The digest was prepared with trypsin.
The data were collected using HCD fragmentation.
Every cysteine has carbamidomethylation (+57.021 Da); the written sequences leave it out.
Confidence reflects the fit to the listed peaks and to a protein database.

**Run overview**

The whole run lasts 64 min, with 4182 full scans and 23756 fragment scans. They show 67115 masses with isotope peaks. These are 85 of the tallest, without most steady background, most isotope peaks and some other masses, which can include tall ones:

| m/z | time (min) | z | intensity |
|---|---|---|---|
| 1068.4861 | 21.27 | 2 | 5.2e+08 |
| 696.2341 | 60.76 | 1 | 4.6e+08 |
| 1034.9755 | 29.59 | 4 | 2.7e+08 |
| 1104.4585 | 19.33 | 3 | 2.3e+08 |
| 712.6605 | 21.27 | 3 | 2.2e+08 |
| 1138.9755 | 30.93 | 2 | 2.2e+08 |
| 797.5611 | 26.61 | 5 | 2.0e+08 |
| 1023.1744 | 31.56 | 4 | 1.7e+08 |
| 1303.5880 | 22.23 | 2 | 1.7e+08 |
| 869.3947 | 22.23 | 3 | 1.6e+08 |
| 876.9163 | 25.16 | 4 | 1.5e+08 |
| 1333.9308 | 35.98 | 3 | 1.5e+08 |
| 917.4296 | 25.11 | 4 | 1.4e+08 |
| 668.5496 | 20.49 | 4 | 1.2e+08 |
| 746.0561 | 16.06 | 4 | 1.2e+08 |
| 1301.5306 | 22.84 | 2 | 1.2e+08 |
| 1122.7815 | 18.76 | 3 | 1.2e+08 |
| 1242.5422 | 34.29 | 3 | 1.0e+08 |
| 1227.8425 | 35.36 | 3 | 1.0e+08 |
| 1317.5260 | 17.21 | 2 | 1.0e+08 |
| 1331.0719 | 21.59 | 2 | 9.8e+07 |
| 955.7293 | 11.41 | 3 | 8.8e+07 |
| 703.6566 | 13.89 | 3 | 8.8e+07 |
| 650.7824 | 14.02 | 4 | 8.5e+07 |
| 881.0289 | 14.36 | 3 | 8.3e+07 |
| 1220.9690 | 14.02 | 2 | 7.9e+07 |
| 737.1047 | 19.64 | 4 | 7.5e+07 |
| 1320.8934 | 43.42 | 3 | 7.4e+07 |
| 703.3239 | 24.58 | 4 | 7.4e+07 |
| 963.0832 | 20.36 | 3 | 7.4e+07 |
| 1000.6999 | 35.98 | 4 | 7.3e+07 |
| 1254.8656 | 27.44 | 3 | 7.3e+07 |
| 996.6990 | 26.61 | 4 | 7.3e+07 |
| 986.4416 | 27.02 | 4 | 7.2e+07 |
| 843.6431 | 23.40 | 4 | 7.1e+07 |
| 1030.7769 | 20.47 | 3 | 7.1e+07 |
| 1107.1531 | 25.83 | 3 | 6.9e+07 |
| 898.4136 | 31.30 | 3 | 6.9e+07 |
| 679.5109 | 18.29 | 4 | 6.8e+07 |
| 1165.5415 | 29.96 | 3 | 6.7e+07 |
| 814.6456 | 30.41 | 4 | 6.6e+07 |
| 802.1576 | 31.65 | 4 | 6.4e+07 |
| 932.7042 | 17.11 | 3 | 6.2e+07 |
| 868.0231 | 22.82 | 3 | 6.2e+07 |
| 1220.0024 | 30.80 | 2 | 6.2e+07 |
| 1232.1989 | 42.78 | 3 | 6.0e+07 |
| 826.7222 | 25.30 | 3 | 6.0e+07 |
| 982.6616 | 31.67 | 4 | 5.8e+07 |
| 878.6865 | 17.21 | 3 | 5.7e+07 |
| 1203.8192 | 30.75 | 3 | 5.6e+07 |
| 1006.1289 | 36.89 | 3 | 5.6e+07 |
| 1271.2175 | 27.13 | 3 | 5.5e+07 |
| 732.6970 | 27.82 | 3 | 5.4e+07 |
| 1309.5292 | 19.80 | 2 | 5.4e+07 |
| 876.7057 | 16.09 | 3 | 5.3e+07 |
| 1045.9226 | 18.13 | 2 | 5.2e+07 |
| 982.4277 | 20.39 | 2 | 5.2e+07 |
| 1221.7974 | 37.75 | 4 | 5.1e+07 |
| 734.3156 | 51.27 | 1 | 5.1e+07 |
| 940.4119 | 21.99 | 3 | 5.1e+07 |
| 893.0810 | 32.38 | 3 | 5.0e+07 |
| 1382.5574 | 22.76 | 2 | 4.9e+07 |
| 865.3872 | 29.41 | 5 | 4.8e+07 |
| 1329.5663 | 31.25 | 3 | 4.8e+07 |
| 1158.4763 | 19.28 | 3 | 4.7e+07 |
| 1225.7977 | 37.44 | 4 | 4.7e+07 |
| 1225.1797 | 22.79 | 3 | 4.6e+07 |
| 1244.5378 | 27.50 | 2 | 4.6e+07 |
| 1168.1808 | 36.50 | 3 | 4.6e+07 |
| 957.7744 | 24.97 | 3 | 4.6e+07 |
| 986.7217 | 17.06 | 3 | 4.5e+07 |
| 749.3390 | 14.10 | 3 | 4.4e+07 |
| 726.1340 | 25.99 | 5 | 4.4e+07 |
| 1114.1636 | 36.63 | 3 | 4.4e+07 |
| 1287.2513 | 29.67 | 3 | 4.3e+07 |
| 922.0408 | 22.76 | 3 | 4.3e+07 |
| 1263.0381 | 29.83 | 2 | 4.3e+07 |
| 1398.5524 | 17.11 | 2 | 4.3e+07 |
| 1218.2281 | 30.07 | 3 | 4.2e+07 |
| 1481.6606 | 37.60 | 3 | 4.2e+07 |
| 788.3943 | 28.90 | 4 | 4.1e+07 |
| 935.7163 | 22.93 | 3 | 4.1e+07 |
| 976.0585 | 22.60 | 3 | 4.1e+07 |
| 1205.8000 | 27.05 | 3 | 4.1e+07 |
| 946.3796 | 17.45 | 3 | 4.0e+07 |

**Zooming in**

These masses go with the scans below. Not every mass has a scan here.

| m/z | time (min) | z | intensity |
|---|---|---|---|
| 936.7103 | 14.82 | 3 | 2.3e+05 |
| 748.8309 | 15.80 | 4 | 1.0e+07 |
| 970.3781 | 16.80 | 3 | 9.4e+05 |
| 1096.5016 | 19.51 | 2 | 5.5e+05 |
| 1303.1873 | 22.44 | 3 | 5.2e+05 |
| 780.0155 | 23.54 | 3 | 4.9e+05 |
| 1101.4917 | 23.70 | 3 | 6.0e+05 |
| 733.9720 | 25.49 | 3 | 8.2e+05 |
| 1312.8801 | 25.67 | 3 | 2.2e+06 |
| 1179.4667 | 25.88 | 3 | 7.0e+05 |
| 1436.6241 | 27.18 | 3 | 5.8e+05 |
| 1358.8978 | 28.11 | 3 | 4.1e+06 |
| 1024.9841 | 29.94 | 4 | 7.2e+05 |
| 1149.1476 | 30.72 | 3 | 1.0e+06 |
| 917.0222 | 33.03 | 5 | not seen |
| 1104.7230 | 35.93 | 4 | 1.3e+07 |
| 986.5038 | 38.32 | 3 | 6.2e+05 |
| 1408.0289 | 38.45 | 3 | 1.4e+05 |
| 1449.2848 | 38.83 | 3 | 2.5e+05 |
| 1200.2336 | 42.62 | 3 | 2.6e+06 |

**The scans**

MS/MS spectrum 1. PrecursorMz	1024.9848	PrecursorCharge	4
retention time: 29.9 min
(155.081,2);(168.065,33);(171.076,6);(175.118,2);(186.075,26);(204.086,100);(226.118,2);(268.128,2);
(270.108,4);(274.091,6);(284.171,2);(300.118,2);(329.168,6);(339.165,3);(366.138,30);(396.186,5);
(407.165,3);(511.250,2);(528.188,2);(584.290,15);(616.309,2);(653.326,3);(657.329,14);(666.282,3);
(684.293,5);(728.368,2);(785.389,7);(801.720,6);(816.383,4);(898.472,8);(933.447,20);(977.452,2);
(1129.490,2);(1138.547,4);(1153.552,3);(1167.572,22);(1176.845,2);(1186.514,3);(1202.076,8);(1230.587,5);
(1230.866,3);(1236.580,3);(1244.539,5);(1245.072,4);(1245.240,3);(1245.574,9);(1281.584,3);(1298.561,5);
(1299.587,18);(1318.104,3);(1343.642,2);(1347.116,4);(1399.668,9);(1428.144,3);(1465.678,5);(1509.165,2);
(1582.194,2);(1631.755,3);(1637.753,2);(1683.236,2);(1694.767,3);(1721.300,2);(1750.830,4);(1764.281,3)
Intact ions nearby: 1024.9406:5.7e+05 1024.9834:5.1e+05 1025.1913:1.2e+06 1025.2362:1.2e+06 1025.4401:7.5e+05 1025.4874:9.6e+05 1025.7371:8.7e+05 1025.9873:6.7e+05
Marked peaks: -
Interpretation: no confident match

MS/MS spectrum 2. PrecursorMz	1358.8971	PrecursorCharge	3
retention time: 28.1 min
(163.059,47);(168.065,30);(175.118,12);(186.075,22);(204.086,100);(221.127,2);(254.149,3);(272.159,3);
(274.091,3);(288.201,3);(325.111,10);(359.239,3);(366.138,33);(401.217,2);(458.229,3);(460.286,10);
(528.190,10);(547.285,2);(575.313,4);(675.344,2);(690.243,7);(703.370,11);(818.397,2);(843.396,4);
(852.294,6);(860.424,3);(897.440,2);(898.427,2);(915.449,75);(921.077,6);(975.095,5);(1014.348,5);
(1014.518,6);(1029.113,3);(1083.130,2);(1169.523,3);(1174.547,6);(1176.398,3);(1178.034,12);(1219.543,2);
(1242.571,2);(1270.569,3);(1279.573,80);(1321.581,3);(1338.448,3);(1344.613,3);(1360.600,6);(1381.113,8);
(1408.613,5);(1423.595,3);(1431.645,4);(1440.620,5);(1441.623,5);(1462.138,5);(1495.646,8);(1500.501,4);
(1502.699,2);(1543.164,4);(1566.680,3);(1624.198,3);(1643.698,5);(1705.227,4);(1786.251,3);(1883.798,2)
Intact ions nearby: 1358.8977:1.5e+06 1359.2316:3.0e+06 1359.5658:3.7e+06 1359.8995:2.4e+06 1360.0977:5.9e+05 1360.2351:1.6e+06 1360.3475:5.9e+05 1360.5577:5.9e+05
Marked peaks: -
Interpretation: no confident match

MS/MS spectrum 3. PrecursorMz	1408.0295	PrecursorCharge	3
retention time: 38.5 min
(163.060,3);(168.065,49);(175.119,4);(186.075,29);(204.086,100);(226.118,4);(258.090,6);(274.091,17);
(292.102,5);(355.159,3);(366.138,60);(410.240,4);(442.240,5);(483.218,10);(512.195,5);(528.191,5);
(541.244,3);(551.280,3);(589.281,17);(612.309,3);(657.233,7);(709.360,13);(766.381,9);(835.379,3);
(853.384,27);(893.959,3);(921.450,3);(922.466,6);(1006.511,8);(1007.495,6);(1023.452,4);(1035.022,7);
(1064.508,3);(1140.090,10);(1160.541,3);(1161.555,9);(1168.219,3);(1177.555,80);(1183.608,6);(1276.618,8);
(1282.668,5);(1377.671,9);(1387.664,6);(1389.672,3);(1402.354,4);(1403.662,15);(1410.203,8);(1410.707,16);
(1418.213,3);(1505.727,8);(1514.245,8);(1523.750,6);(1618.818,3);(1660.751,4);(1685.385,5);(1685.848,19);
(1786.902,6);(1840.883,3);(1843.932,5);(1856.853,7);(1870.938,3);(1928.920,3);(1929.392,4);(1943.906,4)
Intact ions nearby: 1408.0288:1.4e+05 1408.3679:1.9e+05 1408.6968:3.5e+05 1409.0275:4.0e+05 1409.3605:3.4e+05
Marked peaks: -
Interpretation: not identified

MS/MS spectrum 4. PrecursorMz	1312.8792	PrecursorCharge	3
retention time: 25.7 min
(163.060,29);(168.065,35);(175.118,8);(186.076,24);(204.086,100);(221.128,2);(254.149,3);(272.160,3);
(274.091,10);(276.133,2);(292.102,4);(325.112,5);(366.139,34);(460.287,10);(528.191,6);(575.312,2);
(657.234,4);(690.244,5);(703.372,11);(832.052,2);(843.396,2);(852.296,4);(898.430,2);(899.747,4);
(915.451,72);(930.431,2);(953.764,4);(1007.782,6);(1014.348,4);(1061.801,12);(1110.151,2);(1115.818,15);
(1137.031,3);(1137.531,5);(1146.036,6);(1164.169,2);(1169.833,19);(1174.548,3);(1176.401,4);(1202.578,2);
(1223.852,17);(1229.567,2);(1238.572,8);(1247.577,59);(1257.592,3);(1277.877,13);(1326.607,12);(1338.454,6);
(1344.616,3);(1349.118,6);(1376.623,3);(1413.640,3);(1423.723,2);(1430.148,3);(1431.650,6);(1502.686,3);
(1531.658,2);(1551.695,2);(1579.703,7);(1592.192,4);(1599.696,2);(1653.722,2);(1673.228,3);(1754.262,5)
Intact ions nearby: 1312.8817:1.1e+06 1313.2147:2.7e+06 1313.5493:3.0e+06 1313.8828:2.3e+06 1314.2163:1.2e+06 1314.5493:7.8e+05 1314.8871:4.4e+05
Marked peaks:
  168.065 oxonium HexNAc-2H2O
  175.118 y1
  186.076 oxonium HexNAc-H2O
  204.086 oxonium HexNAc
  366.139 oxonium HexHexNAc
  528.191 oxonium Hex2HexNAc
  843.396 b15^2
  930.431 Y0^2
  1326.607 b11
  1376.623 Y5^2
  1413.640 y12-H2O
  1431.650 y12
Interpretation: IPSMQYSESFRNASSR plus an N-glycan near 2077 Da; its composition is open
Match confidence: 90%
Runners-up: nothing close

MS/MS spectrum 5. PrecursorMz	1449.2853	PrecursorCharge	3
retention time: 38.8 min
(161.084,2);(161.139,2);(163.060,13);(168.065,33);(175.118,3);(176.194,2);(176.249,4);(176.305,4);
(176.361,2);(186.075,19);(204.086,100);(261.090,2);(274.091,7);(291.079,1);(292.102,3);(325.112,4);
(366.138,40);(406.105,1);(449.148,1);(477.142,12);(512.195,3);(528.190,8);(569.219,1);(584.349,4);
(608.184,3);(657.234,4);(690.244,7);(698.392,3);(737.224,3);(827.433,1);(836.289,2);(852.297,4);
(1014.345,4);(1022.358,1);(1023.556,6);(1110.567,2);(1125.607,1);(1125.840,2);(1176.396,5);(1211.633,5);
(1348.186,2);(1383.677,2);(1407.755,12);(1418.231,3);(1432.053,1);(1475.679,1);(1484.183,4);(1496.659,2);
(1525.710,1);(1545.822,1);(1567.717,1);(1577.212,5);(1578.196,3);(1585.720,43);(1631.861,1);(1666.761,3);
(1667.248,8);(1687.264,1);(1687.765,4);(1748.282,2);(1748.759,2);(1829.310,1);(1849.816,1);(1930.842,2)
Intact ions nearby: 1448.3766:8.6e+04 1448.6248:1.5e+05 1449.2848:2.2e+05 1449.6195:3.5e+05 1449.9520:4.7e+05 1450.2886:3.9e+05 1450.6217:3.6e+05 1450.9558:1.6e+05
Marked peaks: -
Interpretation: unassigned

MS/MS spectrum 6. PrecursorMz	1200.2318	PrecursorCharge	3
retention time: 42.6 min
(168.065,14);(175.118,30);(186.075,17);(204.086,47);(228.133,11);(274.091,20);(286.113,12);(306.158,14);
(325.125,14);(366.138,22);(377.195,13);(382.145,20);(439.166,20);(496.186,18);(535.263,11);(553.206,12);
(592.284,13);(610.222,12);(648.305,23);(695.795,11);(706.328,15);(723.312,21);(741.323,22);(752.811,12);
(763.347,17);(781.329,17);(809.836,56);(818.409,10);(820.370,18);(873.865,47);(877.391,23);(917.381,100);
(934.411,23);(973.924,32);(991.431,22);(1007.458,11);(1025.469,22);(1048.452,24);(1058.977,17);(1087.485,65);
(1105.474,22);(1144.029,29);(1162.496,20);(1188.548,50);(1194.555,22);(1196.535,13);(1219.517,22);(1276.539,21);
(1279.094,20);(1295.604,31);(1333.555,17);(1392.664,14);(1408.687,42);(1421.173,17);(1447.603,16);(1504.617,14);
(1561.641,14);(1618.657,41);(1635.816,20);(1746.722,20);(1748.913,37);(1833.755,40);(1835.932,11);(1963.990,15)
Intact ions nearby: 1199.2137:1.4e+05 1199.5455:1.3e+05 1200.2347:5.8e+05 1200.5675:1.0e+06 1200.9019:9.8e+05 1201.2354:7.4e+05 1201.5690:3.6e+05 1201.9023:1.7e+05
Marked peaks:
  175.118 y1
  991.431 y8-NH3
  1007.458 y16^2
  1276.539 y21-NH3^2
  1295.604 b21^2
  1408.687 b23-H2O^2
Interpretation: VNQQRQQFQAPVCGFPCNHRHPFYSDHSR selected as M+1
Match confidence: 20%
Runners-up: ADDKLFPGQQYLYVLRAN[Deamidated]EPSPGEGDSNCVTR selected as M+1 (15%); something unlisted (65%)

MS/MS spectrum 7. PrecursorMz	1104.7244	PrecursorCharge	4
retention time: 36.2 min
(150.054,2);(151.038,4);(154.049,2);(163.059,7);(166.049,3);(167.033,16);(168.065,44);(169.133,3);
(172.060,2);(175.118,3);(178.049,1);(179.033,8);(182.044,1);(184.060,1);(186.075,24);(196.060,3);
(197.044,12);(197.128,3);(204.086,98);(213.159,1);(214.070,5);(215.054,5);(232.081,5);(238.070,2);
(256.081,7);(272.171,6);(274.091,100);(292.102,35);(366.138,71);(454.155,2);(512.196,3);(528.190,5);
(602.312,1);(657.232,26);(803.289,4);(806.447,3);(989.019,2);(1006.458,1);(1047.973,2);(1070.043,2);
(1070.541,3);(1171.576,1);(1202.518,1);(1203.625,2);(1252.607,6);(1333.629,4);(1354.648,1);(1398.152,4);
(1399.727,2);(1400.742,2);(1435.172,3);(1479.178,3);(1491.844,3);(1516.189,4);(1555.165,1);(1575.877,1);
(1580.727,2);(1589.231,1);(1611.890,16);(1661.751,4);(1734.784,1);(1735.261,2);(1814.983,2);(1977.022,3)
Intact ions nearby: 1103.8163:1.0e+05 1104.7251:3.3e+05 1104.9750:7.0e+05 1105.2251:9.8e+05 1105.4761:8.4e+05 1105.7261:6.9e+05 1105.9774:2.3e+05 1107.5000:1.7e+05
Marked peaks: -
Interpretation: no peptide assigned

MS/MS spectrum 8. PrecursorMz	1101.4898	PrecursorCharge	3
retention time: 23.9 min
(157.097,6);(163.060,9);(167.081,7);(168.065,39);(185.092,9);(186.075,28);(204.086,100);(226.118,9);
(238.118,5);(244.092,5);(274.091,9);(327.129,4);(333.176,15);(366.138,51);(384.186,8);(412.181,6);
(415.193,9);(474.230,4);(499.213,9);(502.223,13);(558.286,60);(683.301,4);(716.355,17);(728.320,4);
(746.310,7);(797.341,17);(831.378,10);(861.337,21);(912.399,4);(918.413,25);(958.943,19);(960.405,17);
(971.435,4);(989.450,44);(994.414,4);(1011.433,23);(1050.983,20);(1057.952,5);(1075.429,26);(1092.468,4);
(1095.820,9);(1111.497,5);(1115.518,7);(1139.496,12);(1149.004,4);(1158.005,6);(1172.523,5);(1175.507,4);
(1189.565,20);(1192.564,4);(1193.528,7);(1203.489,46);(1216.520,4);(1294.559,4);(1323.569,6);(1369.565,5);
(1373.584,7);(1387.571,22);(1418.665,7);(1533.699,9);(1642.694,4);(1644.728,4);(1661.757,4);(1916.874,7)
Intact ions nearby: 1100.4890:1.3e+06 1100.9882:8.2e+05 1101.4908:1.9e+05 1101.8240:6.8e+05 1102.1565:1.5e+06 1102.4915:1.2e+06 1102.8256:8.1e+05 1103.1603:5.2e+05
Marked peaks:
  384.186 internal-PSAQ
  412.181 y4-H2O
  415.193 b3
  474.230 a4
  499.213 internal-PSAQD
  502.223 b4
  746.310 b6
  797.341 b7-CH4SO
  861.337 b7
  960.405 b8
  971.435 y10-NH3
  1011.433 b9-CH4SO
  1057.952 b19^2
  1075.429 b9
  1095.820 p-NH3^3
  1139.496 b10-CH4SO
  1149.004 b21-H2O^2
  1158.005 b21^2
  1203.489 b10
  1323.569 b12-CH4SO
  1369.565 b12-H2O
  1387.571 b12
  1642.694 b15
Interpretation: REESPM[Oxidation]DVDQPSPSAQDTQSIVVSDGTPQGE
Match confidence: 50%
Runners-up: REESP[Oxidation]MDVDQPSPSAQDTQSIVVSDGTPQGE (40%)
The site of the modification is ambiguous.

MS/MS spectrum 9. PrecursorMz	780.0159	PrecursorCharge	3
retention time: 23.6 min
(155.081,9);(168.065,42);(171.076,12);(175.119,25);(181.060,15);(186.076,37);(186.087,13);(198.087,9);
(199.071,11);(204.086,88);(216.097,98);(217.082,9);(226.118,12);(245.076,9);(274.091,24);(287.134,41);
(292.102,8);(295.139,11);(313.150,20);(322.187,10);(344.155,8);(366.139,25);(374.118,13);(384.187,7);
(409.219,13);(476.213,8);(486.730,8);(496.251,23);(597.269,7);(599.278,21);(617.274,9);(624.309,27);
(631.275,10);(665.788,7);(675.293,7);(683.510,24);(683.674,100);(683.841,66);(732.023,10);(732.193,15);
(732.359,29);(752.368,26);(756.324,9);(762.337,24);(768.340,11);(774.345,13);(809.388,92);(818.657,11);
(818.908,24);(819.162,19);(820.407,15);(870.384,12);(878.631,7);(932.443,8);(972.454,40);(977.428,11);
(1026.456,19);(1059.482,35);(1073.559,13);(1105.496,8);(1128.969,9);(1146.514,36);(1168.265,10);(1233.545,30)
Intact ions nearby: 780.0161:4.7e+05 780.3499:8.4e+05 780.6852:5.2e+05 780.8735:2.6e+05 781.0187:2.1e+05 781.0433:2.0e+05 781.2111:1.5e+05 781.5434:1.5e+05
Marked peaks:
  617.274 y12^2
  774.345 p-NH3^3
  977.428 b8
  1105.496 b9
  1146.514 y11
  1233.545 y12
Interpretation: GLEWM[Oxidation]GRMQSGGSTDYNSAFK
Match confidence: 45%
Runners-up: GLEWMGRM[Oxidation]QSGGSTDYNSAFK (15%); something unlisted (40%)
The site of the modification is ambiguous.

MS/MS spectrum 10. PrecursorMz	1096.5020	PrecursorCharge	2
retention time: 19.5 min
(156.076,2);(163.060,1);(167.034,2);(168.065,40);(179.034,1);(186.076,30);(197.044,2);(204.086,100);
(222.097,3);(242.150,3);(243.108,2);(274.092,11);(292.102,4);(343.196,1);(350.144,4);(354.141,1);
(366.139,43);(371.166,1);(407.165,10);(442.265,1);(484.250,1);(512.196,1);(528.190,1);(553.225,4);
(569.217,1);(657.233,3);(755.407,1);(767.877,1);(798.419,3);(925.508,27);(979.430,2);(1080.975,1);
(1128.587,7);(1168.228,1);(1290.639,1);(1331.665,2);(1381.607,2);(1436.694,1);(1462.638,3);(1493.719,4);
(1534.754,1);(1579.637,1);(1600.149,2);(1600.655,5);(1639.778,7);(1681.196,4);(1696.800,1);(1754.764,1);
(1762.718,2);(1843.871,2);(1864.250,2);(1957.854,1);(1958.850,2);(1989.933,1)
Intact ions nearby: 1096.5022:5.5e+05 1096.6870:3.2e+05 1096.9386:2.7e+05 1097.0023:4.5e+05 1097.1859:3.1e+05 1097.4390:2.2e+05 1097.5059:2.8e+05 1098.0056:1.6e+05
Marked peaks: -
Interpretation: no peptide assigned

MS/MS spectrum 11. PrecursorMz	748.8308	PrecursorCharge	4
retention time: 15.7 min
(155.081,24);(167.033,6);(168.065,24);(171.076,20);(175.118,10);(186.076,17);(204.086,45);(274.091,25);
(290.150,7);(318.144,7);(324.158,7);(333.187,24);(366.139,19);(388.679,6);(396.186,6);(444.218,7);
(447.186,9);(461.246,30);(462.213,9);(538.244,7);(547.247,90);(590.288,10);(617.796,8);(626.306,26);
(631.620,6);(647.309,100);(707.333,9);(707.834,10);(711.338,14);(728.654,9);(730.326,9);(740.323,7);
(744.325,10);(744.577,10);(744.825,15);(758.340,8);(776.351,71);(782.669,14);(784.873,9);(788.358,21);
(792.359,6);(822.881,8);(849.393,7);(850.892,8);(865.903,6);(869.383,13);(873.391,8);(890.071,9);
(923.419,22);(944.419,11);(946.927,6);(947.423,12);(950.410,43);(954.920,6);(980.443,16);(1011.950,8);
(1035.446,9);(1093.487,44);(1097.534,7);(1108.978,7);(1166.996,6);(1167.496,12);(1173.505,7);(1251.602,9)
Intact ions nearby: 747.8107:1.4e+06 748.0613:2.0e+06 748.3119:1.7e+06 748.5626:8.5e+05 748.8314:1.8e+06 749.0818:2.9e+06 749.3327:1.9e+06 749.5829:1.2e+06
Marked peaks: -
Interpretation: not identified

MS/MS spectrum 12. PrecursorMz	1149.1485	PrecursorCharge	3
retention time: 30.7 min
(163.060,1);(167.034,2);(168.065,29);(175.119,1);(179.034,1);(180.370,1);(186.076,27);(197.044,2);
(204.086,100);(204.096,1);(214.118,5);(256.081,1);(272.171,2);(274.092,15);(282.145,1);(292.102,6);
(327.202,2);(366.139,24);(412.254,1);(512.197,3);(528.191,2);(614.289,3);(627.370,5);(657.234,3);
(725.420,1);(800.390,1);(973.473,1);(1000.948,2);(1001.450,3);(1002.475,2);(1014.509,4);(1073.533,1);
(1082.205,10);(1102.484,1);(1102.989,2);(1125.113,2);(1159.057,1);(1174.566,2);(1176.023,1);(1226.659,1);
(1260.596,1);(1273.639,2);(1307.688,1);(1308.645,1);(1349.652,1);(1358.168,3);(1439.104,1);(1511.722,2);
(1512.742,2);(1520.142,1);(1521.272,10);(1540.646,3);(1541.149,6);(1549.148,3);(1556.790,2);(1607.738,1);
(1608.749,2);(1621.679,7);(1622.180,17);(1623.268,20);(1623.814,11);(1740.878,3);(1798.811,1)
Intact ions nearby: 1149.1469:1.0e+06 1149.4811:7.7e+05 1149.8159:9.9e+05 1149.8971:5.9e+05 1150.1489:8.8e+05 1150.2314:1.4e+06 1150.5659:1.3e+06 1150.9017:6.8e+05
Marked peaks: -
Interpretation: unassigned

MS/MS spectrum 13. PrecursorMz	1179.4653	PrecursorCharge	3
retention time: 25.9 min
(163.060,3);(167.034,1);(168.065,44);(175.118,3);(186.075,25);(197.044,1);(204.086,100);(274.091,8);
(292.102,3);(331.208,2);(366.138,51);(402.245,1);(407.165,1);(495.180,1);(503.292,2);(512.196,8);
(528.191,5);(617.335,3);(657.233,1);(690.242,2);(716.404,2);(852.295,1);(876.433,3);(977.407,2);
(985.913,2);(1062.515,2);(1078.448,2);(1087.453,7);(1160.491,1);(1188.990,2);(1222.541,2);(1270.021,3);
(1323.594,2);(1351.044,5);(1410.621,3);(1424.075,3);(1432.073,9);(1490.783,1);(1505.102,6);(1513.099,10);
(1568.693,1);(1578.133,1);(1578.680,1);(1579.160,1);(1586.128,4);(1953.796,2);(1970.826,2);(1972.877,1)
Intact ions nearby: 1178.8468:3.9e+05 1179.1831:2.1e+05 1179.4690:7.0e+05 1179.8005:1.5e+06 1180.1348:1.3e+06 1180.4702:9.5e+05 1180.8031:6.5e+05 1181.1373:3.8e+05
Marked peaks: -
Interpretation: no confident match

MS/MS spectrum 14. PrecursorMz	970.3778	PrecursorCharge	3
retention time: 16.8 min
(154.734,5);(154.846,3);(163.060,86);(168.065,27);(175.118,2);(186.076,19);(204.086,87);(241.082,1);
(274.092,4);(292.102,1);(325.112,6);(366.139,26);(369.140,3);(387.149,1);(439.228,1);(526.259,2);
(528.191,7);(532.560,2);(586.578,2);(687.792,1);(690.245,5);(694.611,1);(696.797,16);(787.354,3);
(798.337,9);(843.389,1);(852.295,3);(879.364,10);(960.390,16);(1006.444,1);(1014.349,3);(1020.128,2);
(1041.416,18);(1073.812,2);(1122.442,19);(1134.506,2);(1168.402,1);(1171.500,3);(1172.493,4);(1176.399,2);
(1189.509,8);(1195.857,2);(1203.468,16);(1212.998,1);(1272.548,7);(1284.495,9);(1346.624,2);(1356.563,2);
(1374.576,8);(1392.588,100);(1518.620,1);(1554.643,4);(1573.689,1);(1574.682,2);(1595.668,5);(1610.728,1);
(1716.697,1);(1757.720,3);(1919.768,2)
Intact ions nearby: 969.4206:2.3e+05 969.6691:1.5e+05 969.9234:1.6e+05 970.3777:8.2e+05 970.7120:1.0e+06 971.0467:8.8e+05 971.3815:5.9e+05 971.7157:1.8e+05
Marked peaks:
  168.065 oxonium HexNAc-2H2O
  175.118 y1
  186.076 oxonium HexNAc-H2O
  204.086 oxonium HexNAc
  241.082 b2-NH3
  274.092 oxonium NeuAc-H2O
  292.102 oxonium NeuAc
  366.139 oxonium HexHexNAc
  439.228 y3
  528.191 oxonium Hex2HexNAc
  532.560 Y3^3
  586.578 Y4^3
  690.245 b6
  798.337 Y3^2
  879.364 Y4^2
  960.390 Y5^2
  1595.668 Y3
  1757.720 Y4
  1919.768 Y5
Interpretation: EQGNCTYR plus an N-glycan near 1882 Da; its composition is open
Match confidence: 90%
Runners-up: nothing close

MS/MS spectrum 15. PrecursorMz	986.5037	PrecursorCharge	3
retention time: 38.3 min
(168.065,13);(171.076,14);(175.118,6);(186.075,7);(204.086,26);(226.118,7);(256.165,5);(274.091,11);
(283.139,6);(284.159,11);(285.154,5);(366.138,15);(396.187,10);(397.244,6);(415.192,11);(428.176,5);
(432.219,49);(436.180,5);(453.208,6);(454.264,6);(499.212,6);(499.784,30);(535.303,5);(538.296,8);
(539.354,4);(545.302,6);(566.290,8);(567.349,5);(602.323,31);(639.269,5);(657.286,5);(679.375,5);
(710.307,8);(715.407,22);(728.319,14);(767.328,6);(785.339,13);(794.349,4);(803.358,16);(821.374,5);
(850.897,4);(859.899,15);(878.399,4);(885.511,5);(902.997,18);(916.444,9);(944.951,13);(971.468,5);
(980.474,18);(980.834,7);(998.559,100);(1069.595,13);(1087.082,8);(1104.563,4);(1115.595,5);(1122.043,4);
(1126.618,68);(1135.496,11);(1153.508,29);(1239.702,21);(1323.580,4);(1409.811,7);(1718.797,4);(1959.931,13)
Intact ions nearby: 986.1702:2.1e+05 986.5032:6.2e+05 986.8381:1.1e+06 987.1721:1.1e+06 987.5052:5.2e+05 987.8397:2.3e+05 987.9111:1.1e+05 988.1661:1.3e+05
Marked peaks:
  432.219 y7-NH3^2
  535.303 b9^2
  850.897 y16-H2O^2
  859.899 y16^2
  916.444 y17^2
  944.951 y18^2
  980.834 p-NH3^3
  1069.595 b9
  1087.082 b21-H2O^2
  1126.618 b10
  1239.702 b11
  1718.797 y16
Interpretation: [Acetyl]-MDMKPLVVLGLPAPTAPSGCLSFWEAK
Match confidence: 45%
Runners-up: EKGISSLFLSLLTETSETRTSYHSDR (10%); something unlisted (45%)
More than one sequence is compatible with the scan.

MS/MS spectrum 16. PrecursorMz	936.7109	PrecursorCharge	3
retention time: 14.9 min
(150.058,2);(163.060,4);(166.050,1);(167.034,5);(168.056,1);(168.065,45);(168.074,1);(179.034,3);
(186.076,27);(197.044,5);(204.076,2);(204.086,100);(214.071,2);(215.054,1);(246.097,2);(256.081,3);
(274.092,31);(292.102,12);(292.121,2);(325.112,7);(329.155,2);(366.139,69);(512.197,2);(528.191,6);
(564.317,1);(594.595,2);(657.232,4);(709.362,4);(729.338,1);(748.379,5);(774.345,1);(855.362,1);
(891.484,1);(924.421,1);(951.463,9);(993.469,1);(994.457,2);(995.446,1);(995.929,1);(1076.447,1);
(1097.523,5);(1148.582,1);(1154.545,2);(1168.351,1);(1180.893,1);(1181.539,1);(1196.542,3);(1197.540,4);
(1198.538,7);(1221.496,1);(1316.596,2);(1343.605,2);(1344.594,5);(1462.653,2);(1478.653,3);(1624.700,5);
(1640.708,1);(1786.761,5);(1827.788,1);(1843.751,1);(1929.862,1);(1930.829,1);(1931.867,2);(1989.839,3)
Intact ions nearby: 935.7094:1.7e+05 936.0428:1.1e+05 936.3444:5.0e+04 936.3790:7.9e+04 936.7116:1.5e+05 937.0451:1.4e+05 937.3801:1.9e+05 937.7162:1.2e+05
Marked peaks: -
Interpretation: no reliable match

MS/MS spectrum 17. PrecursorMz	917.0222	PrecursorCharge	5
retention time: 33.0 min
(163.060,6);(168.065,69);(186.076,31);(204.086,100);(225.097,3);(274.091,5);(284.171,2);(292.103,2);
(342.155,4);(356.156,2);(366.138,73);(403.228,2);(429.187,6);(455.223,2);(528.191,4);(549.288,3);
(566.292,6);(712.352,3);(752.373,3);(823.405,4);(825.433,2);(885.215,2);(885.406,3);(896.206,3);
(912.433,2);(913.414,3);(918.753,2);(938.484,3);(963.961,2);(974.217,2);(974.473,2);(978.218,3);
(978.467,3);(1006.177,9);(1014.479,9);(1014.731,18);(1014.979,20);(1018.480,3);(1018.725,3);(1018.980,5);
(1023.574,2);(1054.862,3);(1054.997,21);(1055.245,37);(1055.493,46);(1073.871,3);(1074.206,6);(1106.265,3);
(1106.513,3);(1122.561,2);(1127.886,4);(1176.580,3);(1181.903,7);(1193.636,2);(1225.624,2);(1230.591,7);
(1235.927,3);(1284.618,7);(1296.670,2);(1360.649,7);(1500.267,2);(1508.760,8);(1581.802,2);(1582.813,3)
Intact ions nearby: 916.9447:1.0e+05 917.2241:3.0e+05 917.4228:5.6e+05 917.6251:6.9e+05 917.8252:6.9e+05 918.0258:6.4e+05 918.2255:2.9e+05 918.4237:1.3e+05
Marked peaks: -
Interpretation: unknown

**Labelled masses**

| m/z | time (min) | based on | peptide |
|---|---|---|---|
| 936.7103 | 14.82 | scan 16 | unknown |
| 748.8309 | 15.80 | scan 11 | unknown |
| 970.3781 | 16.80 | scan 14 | EQGNCTYR plus an N-glycan near 1882 Da; its composition is open |
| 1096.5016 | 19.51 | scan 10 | unknown |
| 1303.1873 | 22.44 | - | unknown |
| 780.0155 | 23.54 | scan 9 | GLEWM[Oxidation]GRMQSGGSTDYNSAFK (only a guess) |
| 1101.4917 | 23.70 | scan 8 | REESPM[Oxidation]DVDQPSPSAQDTQSIVVSDGTPQGE (site uncertain) |
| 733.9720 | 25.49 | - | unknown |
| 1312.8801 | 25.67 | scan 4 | IPSMQYSESFRNASSR with an N-glycan of about 2077 Da, composition not settled |
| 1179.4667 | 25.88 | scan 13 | unknown |
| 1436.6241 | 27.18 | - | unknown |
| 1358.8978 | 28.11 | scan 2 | unknown |
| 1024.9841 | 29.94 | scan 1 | unknown |
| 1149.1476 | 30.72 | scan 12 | unknown |
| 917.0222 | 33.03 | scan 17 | unknown |
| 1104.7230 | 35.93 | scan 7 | unknown |
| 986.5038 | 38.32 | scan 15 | [Acetyl]-MDMKPLVVLGLPAPTAPSGCLSFWEAK (only a guess) |
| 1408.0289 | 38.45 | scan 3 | unknown |
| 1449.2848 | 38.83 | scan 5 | unknown |
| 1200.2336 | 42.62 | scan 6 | VNQQRQQFQAPVCGFPCNHRHPFYSDHSR selected as M+1 (only a guess) |